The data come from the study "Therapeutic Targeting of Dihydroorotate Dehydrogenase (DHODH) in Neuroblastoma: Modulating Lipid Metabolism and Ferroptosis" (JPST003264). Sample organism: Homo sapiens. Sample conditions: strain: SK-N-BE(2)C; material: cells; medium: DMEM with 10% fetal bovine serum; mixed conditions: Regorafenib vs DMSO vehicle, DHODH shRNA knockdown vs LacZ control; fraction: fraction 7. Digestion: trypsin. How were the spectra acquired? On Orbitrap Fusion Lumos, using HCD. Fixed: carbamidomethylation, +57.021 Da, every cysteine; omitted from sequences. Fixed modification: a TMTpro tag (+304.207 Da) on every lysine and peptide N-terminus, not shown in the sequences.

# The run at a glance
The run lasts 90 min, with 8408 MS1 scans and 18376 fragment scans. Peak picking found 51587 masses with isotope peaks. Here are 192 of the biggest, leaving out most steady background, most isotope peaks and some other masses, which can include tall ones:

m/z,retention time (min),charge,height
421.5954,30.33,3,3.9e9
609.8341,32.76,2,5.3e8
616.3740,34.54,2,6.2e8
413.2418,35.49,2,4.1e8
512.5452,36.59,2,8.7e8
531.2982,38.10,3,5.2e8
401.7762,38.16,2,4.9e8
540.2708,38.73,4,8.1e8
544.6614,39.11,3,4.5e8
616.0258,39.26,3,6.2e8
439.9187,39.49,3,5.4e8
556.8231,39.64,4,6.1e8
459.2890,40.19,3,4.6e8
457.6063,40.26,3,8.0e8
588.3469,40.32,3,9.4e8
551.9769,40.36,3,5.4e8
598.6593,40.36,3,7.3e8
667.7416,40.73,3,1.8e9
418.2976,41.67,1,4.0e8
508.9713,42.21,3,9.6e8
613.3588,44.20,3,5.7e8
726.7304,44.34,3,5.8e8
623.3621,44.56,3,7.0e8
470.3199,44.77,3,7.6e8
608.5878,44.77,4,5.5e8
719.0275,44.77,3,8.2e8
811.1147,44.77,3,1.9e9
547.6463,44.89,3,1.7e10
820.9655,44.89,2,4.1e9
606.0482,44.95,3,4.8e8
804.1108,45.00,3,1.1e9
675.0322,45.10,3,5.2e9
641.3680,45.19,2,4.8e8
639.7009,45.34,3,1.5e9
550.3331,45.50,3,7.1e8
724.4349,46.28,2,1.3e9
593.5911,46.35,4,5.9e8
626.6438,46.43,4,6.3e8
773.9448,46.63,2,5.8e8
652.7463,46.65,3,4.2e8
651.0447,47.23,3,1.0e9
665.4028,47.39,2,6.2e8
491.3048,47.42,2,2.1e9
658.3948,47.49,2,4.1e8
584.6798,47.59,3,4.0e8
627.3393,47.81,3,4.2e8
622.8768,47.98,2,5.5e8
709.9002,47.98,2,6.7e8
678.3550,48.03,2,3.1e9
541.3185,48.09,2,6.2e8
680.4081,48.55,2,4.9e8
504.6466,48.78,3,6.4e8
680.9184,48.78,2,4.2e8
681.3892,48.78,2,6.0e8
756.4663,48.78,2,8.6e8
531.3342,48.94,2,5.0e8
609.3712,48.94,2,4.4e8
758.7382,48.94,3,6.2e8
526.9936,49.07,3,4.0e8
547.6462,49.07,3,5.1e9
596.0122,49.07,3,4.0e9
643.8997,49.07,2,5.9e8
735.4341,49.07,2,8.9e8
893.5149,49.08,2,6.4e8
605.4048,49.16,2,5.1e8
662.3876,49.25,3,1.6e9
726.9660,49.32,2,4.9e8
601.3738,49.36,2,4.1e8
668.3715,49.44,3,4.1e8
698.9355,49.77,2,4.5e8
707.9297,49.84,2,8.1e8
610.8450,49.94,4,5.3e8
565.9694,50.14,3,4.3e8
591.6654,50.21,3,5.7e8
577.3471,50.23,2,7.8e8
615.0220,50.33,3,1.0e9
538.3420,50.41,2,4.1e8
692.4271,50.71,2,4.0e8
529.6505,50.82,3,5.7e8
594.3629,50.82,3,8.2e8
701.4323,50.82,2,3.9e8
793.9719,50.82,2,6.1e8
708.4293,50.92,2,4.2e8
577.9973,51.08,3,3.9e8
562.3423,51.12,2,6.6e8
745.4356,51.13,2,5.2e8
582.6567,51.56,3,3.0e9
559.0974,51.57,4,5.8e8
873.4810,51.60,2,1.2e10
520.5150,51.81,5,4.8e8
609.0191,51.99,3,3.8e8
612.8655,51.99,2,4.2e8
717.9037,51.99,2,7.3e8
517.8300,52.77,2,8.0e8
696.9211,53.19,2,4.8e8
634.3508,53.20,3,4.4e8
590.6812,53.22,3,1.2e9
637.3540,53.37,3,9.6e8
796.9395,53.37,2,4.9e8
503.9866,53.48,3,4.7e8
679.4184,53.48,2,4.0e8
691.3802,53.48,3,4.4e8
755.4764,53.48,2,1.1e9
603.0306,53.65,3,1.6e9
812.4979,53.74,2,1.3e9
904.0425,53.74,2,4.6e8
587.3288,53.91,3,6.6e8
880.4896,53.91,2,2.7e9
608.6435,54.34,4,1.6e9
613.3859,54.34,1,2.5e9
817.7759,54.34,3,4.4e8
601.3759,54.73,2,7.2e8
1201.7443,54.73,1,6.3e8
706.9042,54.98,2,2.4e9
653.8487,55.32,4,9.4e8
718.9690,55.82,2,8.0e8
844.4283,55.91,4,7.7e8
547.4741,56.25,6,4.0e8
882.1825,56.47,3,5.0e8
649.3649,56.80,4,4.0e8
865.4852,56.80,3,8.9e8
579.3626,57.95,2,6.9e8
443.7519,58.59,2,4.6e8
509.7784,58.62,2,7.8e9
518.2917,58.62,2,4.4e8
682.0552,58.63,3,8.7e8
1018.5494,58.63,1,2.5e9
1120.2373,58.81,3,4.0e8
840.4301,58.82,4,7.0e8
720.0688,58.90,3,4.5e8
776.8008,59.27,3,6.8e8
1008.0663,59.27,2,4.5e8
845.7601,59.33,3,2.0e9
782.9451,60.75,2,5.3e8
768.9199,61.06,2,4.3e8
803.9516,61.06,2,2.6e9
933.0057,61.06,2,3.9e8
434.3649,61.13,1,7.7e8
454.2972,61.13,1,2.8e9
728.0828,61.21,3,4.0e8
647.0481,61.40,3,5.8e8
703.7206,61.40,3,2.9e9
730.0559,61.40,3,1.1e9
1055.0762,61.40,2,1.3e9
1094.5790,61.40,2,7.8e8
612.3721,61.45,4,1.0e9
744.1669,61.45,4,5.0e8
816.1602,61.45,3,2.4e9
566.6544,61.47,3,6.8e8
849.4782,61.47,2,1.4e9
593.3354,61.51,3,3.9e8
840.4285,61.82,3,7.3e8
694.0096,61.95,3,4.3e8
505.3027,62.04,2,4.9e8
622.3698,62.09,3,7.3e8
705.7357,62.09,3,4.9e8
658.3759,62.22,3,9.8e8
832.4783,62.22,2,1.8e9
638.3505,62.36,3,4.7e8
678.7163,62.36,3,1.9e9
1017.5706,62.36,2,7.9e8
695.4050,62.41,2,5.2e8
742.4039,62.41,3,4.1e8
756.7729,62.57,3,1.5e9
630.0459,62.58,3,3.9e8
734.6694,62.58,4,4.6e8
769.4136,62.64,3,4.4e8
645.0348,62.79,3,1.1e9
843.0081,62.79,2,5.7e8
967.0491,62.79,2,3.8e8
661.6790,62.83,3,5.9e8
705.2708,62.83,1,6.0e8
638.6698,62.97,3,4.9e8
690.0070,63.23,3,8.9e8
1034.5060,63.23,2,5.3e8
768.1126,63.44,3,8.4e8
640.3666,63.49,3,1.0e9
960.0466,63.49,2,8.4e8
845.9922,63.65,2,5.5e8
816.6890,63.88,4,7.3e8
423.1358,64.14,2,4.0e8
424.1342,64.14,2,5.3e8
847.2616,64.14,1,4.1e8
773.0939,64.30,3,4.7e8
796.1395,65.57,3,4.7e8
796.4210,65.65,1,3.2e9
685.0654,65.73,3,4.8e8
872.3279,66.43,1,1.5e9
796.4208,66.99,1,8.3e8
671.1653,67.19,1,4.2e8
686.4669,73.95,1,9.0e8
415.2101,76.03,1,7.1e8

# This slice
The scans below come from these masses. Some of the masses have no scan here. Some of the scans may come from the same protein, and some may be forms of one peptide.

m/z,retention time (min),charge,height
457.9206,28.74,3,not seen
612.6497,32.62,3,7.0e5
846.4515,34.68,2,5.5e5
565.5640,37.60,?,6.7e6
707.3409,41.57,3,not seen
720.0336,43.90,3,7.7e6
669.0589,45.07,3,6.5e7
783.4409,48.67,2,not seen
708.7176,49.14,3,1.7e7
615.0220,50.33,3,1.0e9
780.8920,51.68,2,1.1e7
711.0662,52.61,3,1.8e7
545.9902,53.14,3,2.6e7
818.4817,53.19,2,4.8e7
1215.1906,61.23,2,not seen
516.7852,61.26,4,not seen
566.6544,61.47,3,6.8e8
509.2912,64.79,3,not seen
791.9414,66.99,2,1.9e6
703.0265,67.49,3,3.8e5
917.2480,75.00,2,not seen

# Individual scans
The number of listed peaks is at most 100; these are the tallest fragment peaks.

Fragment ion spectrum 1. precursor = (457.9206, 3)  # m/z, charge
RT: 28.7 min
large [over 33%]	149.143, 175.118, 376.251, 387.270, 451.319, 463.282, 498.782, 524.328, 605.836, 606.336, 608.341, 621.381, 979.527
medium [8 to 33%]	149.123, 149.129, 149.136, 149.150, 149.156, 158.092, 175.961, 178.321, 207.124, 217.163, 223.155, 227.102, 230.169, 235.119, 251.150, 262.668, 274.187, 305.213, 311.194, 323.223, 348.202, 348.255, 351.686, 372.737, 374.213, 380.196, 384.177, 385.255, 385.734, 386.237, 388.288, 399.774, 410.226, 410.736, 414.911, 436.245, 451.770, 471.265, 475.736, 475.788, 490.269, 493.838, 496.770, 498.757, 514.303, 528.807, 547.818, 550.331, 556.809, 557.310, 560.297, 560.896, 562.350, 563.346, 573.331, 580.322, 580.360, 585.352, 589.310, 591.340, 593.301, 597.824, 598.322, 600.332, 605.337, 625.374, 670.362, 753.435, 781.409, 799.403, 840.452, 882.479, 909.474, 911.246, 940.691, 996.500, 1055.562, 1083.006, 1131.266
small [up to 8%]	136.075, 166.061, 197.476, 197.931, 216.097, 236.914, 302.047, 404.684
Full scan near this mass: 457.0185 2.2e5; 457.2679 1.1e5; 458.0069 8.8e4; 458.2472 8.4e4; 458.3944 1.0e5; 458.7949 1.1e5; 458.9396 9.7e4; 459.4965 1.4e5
Proposed sequence: ASQCPHIVR (confidence 99%)
Peak annotations: y1 at 175.118, y2 at 274.187, y3 at 387.270, y4 at 524.328, y4++ at 262.668, y5 at 621.381, y5++ at 311.194, y6 at 781.409, y7 at 909.474, y8 at 996.500, y8++ at 498.757, b1 at 376.251, b2 at 463.282, b3 at 591.340, y1-NH3 at 158.092, b3-H2O at 573.331, a1 at 348.255, a3 at 563.346, int(PHI) at 348.202, cleaved tag at 305.213

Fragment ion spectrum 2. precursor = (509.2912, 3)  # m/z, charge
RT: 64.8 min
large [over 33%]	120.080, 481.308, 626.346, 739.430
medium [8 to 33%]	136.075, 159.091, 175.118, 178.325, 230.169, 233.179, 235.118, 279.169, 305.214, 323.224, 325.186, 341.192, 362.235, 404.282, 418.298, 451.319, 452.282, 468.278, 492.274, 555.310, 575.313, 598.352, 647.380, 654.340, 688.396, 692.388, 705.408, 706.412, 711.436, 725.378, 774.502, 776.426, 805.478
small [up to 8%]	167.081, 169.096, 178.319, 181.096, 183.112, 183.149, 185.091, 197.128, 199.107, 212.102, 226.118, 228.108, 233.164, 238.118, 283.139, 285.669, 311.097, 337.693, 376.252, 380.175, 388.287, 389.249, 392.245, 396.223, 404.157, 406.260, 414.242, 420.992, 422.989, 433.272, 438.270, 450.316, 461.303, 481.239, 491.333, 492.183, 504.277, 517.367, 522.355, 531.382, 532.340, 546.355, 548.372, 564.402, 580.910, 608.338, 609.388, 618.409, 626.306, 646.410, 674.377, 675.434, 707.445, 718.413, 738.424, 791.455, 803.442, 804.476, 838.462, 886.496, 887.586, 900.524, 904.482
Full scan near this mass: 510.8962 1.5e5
Proposed sequence: SFDALLADLTR (confidence 90%)
Peak annotations: y1 at 175.118, y3 at 389.249, y4 at 504.277, y5 at 575.313, y6 at 688.396, b1 at 392.245, b3 at 654.340, b4 at 725.378, b5 at 838.462, a3 at 626.346, imm(F) at 120.080, cleaved tag at 305.214

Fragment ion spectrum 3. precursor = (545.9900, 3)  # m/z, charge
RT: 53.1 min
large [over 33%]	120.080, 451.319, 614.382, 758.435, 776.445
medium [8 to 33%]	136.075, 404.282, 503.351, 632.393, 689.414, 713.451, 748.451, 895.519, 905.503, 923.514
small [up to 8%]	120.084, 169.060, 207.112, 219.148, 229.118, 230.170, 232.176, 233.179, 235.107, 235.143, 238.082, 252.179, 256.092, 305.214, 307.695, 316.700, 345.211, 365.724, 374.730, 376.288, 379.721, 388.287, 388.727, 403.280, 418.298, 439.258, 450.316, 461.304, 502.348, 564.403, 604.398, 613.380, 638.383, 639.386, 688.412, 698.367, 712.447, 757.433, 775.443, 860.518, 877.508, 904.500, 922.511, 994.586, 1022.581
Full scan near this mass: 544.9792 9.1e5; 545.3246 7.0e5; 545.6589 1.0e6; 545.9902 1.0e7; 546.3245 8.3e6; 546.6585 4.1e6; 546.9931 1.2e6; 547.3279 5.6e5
Proposed sequence: VVEGSFVYK (confidence 99%)
Peak annotations: y1 at 451.319, y2 at 614.382, y2++ at 307.695, y3 at 713.451, y4 at 860.518, b1 at 404.282, b2 at 503.351, b3 at 632.393, b4 at 689.414, b5 at 776.445, b6 at 923.514, b7 at 1022.581, b5-H2O at 758.435, b6-H2O at 905.503, a1 at 376.288, a3 at 604.398, a5 at 748.451, a6 at 895.519, a7 at 994.586, int(SF-CO) at 207.112, int(VE) at 229.118, int(SF) at 235.107, imm(F) at 120.080, imm(Y) at 136.075, cleaved tag at 305.214

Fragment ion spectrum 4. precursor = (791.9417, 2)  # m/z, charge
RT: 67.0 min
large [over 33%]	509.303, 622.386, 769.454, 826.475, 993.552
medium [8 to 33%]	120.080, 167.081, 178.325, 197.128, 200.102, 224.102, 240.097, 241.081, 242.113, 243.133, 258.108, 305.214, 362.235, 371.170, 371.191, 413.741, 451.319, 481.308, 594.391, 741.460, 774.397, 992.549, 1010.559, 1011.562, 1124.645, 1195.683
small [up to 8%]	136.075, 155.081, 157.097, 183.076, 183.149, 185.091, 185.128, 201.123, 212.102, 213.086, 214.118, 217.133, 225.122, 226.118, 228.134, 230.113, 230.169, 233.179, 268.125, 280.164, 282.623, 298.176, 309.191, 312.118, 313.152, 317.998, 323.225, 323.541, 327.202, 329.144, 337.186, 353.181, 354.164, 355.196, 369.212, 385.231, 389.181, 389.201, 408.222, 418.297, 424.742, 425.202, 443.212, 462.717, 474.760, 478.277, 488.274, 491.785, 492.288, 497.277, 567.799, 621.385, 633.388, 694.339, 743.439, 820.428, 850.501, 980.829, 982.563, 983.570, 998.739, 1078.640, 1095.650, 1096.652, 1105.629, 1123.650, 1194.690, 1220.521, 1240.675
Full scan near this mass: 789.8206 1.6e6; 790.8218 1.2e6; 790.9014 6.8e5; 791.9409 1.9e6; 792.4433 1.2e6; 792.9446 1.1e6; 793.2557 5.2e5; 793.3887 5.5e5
Proposed sequence: GFLFGPSLAQEL (confidence 99%)
Peak annotations: y3 at 389.201, b1 at 362.235, b2 at 509.303, b3 at 622.386, b4 at 769.454, b5 at 826.475, b7 at 1010.559, b8 at 1123.650, b9 at 1194.690, y2-H2O at 243.133, y3-H2O at 371.191, y4-NH3 at 443.212, b7-H2O at 992.549, b8-H2O at 1105.629, a2 at 481.308, a3 at 594.391, a4 at 741.460, a7 at 982.563, a8 at 1095.650, int(GP) at 155.081, int(PS-CO) at 157.097, int(PS-H2O) at 167.081, int(PS) at 185.091, int(LA) at 185.128, int(AQ) at 200.102, int(SL) at 201.123, int(GPS-H2O) at 224.102, int(QE-CO) at 230.113, int(QE-H2O) at 240.097, int(GPS) at 242.113, int(QE) at 258.108, int(PSL-H2O) at 280.164, int(PSL) at 298.176, int(AQE) at 329.144, int(GPSL) at 355.196, int(PSLA) at 369.212, int(FGPS) at 389.181, imm(F) at 120.080, cleaved tag at 305.214, a7 M+1 at 983.570, b7 M+1 at 1011.562, a8 M+1 at 1096.652

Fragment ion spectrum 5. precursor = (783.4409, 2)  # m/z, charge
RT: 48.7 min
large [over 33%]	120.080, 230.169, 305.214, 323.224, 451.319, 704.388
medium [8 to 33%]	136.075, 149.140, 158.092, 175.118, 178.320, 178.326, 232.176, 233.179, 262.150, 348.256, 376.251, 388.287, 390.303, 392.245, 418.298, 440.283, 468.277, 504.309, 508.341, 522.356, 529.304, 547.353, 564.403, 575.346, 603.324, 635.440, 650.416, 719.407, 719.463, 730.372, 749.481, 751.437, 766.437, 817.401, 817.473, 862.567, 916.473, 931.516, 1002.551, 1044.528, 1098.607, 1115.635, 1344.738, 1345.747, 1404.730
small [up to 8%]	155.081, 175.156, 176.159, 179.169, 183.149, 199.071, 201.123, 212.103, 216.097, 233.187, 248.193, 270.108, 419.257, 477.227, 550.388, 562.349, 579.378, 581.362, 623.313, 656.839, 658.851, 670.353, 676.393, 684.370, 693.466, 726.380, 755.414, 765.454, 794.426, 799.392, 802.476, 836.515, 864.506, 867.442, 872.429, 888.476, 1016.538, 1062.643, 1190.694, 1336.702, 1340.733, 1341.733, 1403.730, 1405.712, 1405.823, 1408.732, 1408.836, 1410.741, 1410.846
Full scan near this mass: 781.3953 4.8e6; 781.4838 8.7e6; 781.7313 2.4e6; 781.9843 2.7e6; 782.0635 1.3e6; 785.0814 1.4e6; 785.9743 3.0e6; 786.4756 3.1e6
Proposed sequence: YFDSVQAK (confidence 99%)
Peak annotations: y1 at 451.319, y2 at 522.356, y3 at 650.416, y4 at 749.481, y5 at 836.515, y7 at 1098.607, b1 at 468.277, b3 at 730.372, b4 at 817.401, b5 at 916.473, b6 at 1044.528, b4-H2O at 799.392, a1 at 440.283, a5 at 888.476, a6 at 1016.538, imm(F) at 120.080, imm(Y) at 136.075, cleaved tag at 305.214

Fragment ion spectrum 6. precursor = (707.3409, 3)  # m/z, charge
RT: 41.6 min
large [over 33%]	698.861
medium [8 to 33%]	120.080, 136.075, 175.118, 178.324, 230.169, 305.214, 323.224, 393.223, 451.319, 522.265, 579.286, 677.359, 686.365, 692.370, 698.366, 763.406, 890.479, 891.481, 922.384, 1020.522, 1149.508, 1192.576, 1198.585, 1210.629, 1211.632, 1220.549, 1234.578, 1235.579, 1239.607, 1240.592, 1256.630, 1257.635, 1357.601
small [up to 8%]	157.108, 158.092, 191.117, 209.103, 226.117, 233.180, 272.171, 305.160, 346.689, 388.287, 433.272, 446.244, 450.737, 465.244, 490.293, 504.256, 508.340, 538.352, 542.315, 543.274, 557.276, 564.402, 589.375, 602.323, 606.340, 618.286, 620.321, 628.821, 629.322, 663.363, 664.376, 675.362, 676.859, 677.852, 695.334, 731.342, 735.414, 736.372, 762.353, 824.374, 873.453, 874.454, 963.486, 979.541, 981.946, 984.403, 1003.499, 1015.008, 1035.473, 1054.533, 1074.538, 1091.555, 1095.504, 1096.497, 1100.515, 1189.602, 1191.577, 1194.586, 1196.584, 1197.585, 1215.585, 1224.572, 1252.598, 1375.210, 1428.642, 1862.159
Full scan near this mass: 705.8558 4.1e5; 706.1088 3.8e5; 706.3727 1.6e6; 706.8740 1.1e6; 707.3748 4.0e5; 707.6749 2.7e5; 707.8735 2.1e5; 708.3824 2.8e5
Proposed sequence: CNLAHANLCCANLER (confidence 99%)
Peak annotations: y1 at 175.118, y5 at 602.323, y6 at 762.353, y7 at 922.384, y8 at 1035.473, y9 at 1149.508, y10 at 1220.549, y11 at 1357.601, y12 at 1428.642, b1 at 465.244, b2 at 579.286, b3 at 692.370, b4 at 763.406, b5++ at 450.737, b7++ at 543.274, y1-H2O at 157.108, y1-NH3 at 158.092, a3 at 664.376, a4 at 735.414, int(LAHA) at 393.223, cleaved tag at 305.214

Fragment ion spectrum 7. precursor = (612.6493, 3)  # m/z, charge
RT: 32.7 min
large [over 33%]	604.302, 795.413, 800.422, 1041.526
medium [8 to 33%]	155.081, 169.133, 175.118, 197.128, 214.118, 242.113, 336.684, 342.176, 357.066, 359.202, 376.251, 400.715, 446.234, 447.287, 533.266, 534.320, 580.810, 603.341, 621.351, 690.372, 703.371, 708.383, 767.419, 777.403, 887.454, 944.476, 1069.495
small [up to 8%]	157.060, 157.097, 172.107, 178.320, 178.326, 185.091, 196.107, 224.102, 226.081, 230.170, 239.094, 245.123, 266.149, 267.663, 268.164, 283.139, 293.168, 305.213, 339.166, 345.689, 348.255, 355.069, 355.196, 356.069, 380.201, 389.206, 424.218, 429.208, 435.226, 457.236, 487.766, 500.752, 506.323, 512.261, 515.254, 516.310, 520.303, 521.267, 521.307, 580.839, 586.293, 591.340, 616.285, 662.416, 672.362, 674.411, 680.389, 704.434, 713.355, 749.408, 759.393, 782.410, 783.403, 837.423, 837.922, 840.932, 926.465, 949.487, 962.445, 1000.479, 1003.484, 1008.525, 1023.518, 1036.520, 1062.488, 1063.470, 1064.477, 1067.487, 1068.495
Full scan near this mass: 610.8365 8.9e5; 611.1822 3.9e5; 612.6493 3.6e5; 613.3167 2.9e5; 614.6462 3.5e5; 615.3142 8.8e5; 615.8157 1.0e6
Proposed sequence: AASSSSPGSPVASSPSR (confidence 99%)
Peak annotations: y1 at 175.118, y3 at 359.202, y4 at 446.234, y5 at 533.266, y6 at 604.302, y7 at 703.371, y8 at 800.422, y8++ at 400.715, y9 at 887.454, y10 at 944.476, y11 at 1041.526, y11++ at 521.267, b1 at 376.251, b2 at 447.287, b3 at 534.320, b4 at 621.351, b5 at 708.383, b6 at 795.413, b8 at 949.487, b9 at 1036.520, y2-NH3 at 245.123, y3-NH3 at 342.176, y4-NH3 at 429.208, y5-H2O at 515.254, y6-H2O at 586.293, y8-H2O at 782.410, y8-NH3 at 783.403, y9-H2O++ at 435.226, y10-H2O at 926.465, y11-H2O at 1023.518, y11-H2O++ at 512.261, b3-H2O at 516.310, b4-H2O at 603.341, b5-H2O at 690.372, b6-H2O at 777.403, a1 at 348.255, a3 at 506.323, a5 at 680.389, a6 at 767.419, a9 at 1008.525, int(PG) at 155.081, int(SP-CO) at 157.097, int(PV-CO) at 169.133, int(SP) at 185.091, int(PV) at 197.128, int(SPG-H2O) at 224.102, int(SPG) at 242.113, int(PVA) at 268.164, int(PGSP) at 339.166, int(SPVA) at 355.196, cleaved tag at 305.213

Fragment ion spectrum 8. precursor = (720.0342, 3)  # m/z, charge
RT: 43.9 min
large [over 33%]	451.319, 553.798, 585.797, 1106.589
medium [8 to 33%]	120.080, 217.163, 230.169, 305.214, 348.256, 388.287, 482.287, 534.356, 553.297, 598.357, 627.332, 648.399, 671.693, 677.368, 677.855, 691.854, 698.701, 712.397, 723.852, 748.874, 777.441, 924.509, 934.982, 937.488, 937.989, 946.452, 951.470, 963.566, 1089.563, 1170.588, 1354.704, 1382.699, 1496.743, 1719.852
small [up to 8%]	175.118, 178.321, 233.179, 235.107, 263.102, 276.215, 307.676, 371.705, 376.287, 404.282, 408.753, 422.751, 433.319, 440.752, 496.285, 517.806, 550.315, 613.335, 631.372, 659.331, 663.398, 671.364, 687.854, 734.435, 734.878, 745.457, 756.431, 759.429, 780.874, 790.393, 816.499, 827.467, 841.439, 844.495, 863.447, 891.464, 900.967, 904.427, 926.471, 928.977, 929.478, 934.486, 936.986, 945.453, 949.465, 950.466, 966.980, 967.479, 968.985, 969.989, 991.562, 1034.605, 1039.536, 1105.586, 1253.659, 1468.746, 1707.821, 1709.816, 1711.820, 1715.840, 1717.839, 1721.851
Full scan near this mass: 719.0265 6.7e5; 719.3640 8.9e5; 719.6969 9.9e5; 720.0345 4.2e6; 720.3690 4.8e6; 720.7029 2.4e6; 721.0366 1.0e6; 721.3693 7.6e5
Proposed sequence: RM[+15.9949]AGTAFDFENM[+15.9949]K (confidence 90%)
Peak annotations: y1 at 451.319, y2 at 598.357, y3 at 712.397, y4 at 841.439, b8 at 1170.588, b8++ at 585.797, b9++ at 659.331, b10++ at 723.852, b11++ at 780.874, y2-CH4SO at 534.356, y3-CH4SO at 648.399, y4-CH4SO at 777.441, y5-CH4SO at 924.509, y6-CH4SO at 1039.536, b6-CH4SO at 844.495, b6-NH3 at 891.464, b7-CH4SO at 991.562, b8-CH4SO at 1106.589, b9-CH4SO at 1253.659, b10-CH4SO at 1382.699, b11-CH4SO at 1496.743, a1 at 433.319, prec-CH4SO+++ at 698.701, imm(F) at 120.080, cleaved tag at 305.214

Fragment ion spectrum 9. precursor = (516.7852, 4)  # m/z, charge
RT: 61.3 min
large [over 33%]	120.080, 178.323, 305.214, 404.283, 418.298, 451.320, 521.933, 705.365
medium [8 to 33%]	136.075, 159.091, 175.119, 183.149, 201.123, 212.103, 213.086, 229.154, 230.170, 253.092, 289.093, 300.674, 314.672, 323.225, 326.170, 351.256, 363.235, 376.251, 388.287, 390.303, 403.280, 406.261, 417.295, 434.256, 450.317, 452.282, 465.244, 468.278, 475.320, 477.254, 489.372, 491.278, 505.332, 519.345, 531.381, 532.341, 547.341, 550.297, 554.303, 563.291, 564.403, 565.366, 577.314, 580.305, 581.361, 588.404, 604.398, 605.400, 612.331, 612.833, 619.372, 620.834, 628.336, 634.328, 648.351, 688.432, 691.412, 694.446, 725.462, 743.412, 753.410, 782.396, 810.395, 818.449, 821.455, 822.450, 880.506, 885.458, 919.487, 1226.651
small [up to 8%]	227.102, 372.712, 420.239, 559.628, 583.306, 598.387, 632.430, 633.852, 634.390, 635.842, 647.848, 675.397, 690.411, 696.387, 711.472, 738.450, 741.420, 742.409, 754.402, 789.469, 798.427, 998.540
Proposed sequence: EGHLPDLLSMIHIER (confidence 90%)
Peak annotations: y1 at 175.119, y4 at 554.303, y6 at 798.427, y7 at 885.458, y8 at 998.540, y10 at 1226.651, b1 at 434.256, b2 at 491.278, b3 at 628.336, b3++ at 314.672, b4 at 741.420, b6++ at 477.254, b9++ at 633.852, a1 at 406.261, cleaved tag at 305.214

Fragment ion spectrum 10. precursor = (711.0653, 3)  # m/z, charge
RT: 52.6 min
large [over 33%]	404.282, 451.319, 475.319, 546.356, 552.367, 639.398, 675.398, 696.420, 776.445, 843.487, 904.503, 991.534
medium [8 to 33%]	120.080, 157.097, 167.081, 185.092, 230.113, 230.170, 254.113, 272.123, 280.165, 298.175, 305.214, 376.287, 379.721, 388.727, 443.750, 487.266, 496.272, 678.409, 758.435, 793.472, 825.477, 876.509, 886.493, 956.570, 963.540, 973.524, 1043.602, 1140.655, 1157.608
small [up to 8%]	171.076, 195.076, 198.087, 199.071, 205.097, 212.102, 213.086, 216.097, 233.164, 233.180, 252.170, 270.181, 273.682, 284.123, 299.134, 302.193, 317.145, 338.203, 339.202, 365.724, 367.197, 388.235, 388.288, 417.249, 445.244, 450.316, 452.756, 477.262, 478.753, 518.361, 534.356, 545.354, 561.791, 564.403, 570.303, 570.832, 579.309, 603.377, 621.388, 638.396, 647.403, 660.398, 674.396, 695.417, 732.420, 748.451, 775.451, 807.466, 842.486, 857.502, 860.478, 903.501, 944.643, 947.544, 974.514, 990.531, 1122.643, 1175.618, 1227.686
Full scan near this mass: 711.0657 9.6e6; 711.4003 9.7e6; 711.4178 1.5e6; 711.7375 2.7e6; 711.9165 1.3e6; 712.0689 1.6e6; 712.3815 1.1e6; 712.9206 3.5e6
Proposed sequence: VAAETQSPSLFGSTK (confidence 99%)
Peak annotations: y1 at 451.319, y2 at 552.367, y3 at 639.398, y4 at 696.420, y5 at 843.487, y6 at 956.570, y7 at 1043.602, y8 at 1140.655, y8++ at 570.832, y9 at 1227.686, b1 at 404.282, b2 at 475.319, b3 at 546.356, b4 at 675.398, b5 at 776.445, b6 at 904.503, b7 at 991.534, b9 at 1175.618, y2-H2O at 534.356, y3-H2O at 621.388, y4-H2O at 678.409, y5-H2O at 825.477, y8-H2O at 1122.643, b5-H2O at 758.435, b6-H2O at 886.493, b7-H2O at 973.524, b7-NH3 at 974.514, b9-H2O at 1157.608, a1 at 376.287, a3 at 518.361, a4 at 647.403, a5 at 748.451, a6 at 876.509, a7 at 963.540, int(SP-CO) at 157.097, int(SP-H2O) at 167.081, int(SP) at 185.092, int(QS-H2O) at 198.087, int(FG) at 205.097, int(TQ-H2O) at 212.102, int(QS) at 216.097, int(TQ) at 230.113, int(AAE-H2O) at 254.113, int(AAE) at 272.123, int(PSL-H2O) at 280.165, int(PSL) at 298.175, int(TQS-H2O) at 299.134, int(TQS) at 317.145, int(PSLF) at 445.244, imm(F) at 120.080, cleaved tag at 305.214

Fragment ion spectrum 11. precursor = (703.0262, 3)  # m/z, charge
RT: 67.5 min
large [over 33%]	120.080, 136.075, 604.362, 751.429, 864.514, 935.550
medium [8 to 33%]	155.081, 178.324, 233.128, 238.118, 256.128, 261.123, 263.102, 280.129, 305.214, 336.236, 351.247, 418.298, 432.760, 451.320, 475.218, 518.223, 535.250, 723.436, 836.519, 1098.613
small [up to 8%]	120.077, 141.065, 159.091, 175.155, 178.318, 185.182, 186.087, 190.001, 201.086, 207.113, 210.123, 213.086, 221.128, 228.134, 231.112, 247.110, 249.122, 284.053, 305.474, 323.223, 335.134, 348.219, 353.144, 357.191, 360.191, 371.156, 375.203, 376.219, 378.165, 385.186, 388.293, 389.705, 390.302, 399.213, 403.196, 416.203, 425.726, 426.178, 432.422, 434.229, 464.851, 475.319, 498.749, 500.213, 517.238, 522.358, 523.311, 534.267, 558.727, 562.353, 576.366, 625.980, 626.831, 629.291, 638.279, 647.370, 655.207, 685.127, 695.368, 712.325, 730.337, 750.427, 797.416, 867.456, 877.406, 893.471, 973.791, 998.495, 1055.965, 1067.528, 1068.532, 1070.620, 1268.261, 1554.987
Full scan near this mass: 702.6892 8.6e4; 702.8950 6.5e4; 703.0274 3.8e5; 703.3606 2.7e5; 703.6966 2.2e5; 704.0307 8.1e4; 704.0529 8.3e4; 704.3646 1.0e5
Proposed sequence: LGEFLAYPYVDPGTFN (confidence 99%)
Peak annotations: y2 at 280.129, y5 at 535.250, b1 at 418.298, b2 at 475.319, b3 at 604.362, b4 at 751.429, b5 at 864.514, b6 at 935.550, b7 at 1098.613, y2-NH3 at 263.102, y5-H2O at 517.238, y5-NH3 at 518.223, a1 at 390.302, a3 at 576.366, a4 at 723.436, a5 at 836.519, a7 at 1070.620, int(PG) at 155.081, int(DP) at 213.086, int(TF-CO) at 221.128, int(TF-H2O) at 231.112, int(YP-CO) at 233.128, int(PGT-H2O) at 238.118, int(TF) at 249.122, int(PGT) at 256.128, int(YP) at 261.123, int(PYV) at 360.191, int(DPGT) at 371.156, int(YVD) at 378.165, int(PGTF) at 403.196, int(PYVD) at 475.218, int(PYVDPG) at 629.291, imm(F) at 120.080, imm(Y) at 136.075, cleaved tag at 305.214

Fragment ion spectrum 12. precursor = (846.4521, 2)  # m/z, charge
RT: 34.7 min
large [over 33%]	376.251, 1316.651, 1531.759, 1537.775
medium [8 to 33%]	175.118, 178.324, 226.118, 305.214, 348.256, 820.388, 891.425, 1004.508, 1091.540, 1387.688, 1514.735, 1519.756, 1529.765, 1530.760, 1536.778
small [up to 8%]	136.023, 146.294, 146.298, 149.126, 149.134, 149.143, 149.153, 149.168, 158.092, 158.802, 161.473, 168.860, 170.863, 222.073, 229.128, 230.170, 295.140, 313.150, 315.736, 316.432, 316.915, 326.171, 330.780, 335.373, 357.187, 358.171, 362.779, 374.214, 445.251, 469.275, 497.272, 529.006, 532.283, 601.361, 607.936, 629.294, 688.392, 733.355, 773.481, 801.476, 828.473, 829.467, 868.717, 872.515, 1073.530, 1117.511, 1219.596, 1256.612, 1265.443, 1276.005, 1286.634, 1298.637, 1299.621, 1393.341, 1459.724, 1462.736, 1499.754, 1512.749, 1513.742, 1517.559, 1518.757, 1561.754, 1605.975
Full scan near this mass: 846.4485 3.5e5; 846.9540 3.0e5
Proposed sequence: APQSLASSNSAQAR (confidence 99%)
Peak annotations: y1 at 175.118, y3 at 374.214, y4 at 445.251, y5 at 532.283, y7 at 733.355, y8 at 820.388, y9 at 891.425, y10 at 1004.508, y11 at 1091.540, y12 at 1219.596, y13 at 1316.651, b1 at 376.251, b3 at 601.361, b4 at 688.392, b5 at 801.476, b6 at 872.515, y1-NH3 at 158.092, y2-NH3 at 229.128, y3-NH3 at 357.187, y6-NH3 at 629.294, y11-H2O at 1073.530, y13-H2O at 1298.637, y13-NH3 at 1299.621, a1 at 348.256, a5 at 773.481, int(PQ) at 226.118, int(PQS-H2O) at 295.140, int(PQS) at 313.150, int(SAQA) at 358.171, int(PQSLA) at 497.272, cleaved tag at 305.214

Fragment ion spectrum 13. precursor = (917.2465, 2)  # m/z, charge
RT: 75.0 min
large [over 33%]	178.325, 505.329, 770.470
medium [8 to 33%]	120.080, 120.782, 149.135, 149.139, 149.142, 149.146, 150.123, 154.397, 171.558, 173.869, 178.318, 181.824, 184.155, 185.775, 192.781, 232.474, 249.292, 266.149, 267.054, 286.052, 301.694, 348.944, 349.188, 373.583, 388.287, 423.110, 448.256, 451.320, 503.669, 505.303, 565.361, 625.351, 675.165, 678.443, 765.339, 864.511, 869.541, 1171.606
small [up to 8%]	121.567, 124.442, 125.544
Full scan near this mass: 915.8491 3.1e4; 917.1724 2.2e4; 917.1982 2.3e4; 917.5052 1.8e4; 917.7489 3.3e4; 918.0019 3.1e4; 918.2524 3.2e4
Proposed sequence: unknown

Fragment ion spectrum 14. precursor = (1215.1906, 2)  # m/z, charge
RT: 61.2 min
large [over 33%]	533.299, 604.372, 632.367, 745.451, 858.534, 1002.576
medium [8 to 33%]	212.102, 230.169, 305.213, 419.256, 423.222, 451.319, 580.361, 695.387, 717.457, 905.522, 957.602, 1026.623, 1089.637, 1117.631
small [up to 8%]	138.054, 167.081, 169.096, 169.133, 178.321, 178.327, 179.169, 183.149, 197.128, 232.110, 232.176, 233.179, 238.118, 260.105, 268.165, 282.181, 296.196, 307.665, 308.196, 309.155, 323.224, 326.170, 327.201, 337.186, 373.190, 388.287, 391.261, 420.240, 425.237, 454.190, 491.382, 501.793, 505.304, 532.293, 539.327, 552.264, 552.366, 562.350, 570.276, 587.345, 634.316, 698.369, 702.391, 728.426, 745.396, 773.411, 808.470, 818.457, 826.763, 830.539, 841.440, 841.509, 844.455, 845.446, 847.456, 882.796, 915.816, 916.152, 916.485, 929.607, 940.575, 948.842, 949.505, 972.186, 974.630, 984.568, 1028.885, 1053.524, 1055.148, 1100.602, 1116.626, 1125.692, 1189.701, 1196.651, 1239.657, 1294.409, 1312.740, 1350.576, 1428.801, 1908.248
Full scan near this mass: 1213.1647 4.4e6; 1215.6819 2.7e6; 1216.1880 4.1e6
Proposed sequence: NNVLIVCVPNPPIDEK (confidence 99%)
Peak annotations: y1 at 451.319, y2 at 580.361, y3 at 695.387, y4 at 808.470, y5 at 905.522, y6 at 1002.576, y7 at 1116.626, y9 at 1312.740, b1 at 419.256, b2 at 533.299, b3 at 632.367, b4 at 745.451, b5 at 858.534, b6 at 957.602, b7 at 1117.631, y2-H2O at 562.350, y6-H2O at 984.568, y8-NH3 at 1196.651, b4-NH3 at 728.426, b5-NH3 at 841.509, b6-NH3 at 940.575, b7-NH3 at 1100.602, a1 at 391.261, a2 at 505.304, a3 at 604.372, a4 at 717.457, a5 at 830.539, a6 at 929.607, a7 at 1089.637, int(VP-CO) at 169.133, int(VP) at 197.128, int(PN) at 212.102, int(VC-CO) at 232.110, int(VC) at 260.105, int(PPI) at 308.196, int(PNP) at 309.155, int(PID) at 326.170, int(NVL) at 327.201, int(IVC) at 373.190, int(PPID) at 423.222, int(PPIDE) at 552.264, int(PNPPID) at 634.316, cleaved tag at 305.213

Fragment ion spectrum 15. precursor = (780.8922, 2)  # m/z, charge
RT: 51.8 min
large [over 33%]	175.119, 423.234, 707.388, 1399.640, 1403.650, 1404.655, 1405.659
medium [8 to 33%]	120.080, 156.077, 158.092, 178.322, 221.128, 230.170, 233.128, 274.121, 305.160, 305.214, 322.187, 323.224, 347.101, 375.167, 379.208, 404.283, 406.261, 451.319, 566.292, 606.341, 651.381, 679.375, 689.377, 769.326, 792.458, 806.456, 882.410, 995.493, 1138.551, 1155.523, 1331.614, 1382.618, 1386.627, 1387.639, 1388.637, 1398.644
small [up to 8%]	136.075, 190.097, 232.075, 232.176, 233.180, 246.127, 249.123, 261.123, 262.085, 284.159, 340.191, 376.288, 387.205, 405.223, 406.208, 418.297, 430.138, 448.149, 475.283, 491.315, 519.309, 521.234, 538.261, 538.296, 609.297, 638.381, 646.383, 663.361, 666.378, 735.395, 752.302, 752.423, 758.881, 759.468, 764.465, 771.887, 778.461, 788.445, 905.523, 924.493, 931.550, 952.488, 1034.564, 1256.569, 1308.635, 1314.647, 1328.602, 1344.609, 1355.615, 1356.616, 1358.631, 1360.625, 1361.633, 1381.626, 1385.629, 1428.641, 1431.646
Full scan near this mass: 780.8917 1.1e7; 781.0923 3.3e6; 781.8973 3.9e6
Proposed sequence: TCLICADTFR (confidence 99%)
Peak annotations: y1 at 175.119, y2 at 322.187, y3 at 423.234, y4 at 538.261, y5 at 609.297, y6 at 769.326, y7 at 882.410, y8 at 995.493, y9 at 1155.523, b1 at 406.261, b2 at 566.292, b3 at 679.375, b4 at 792.458, b5 at 952.488, b7 at 1138.551, y1-NH3 at 158.092, y2-NH3 at 305.160, y3-H2O at 405.223, y3-NH3 at 406.208, y4-NH3 at 521.234, y6-NH3 at 752.302, a2 at 538.296, a3 at 651.381, a4 at 764.465, a5 at 924.493, prec-H2O++ at 771.887, int(CAD) at 347.101, int(CLI) at 387.205, int(CADT) at 448.149, imm(F) at 120.080, cleaved tag at 305.214

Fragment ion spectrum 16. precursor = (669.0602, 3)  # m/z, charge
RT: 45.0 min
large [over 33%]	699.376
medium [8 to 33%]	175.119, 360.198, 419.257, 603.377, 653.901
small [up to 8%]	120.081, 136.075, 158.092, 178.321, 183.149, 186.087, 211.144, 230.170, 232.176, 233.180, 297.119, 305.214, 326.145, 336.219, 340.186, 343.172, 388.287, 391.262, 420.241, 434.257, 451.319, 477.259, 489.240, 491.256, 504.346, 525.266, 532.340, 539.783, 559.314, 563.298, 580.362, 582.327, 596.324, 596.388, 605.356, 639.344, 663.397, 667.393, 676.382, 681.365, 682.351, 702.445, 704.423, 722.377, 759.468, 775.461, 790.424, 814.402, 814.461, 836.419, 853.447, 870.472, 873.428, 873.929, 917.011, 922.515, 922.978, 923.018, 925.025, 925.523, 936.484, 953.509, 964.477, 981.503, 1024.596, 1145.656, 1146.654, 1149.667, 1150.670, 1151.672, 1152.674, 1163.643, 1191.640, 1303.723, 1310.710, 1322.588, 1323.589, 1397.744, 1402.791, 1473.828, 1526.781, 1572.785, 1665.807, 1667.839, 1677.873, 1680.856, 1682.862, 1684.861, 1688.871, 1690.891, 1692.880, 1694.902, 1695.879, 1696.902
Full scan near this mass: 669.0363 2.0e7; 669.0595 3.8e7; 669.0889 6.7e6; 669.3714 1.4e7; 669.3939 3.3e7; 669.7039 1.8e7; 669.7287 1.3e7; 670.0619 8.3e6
Proposed sequence: NIAVGKDPLEGQR (confidence 99%)
Peak annotations: y1 at 175.119, y3 at 360.198, y4 at 489.240, y6 at 699.376, y7 at 814.402, y9 at 1303.723, y10 at 1402.791, y11 at 1473.828, b1 at 419.257, b2 at 532.340, b3 at 603.377, b4 at 702.445, b5 at 759.468, b6++ at 596.388, b7++ at 653.901, y1-NH3 at 158.092, y3-NH3 at 343.172, y6-H2O at 681.365, y6-NH3 at 682.351, a1 at 391.262, a2 at 504.346, int(PL-CO) at 183.149, int(GQ) at 186.087, int(PL) at 211.144, int(PLE) at 340.186, int(PLEGQ) at 525.266, int(GKD) at 605.356, int(VGKD) at 704.423, cleaved tag at 305.214

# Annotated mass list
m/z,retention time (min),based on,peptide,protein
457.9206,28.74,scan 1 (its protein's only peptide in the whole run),ASQCPHIVR,MAPKAPK2 (rests on one peptide)
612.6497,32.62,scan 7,AASSSSPGSPVASSPSR,GBF1
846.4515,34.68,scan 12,APQSLASSNSAQAR,DCX
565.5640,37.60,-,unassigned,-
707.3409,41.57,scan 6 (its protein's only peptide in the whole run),CNLAHANLCCANLER,KCTD9 (rests on one peptide)
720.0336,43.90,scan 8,RM[+15.9949]AGTAFDFENM[+15.9949]K,GDI1
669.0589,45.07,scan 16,NIAVGKDPLEGQR,AIP
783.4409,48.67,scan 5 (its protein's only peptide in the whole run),YFDSVQAK,UBR2 (rests on one peptide)
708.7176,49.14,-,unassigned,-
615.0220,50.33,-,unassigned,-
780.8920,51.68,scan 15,TCLICADTFR,SRP54
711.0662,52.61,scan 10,VAAETQSPSLFGSTK,NUP50
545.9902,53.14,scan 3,VVEGSFVYK,GDI1
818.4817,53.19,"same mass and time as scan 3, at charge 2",VVEGSFVYK,GDI1
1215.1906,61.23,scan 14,NNVLIVCVPNPPIDEK,NUP50
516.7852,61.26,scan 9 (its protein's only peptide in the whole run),EGHLPDLLSMIHIER,SLC7A6 (rests on one peptide)
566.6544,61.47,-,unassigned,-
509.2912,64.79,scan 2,SFDALLADLTR,DCX
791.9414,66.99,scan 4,GFLFGPSLAQEL,APRT
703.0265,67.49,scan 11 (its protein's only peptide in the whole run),LGEFLAYPYVDPGTFN,SNAPC3 (rests on one peptide)
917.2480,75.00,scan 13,unassigned,-

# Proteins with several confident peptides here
- Scans 2 and 12: 2 peptides of Neuronal migration protein doublecortin (DCX, O43602). These scans cover residues 79-89 and 158-171 of its 365 residues.
- Scans 3 and 8: 2 peptides of Rab GDP dissociation inhibitor alpha (GDI1, P31150). These scans cover residues 104-112 and 423-435 of its 447 residues.
- Scans 10 and 14: 2 peptides of Nuclear pore complex protein Nup50 (NUP50, Q9UKX7). These scans cover residues 215-229 and 422-437 of its 468 residues.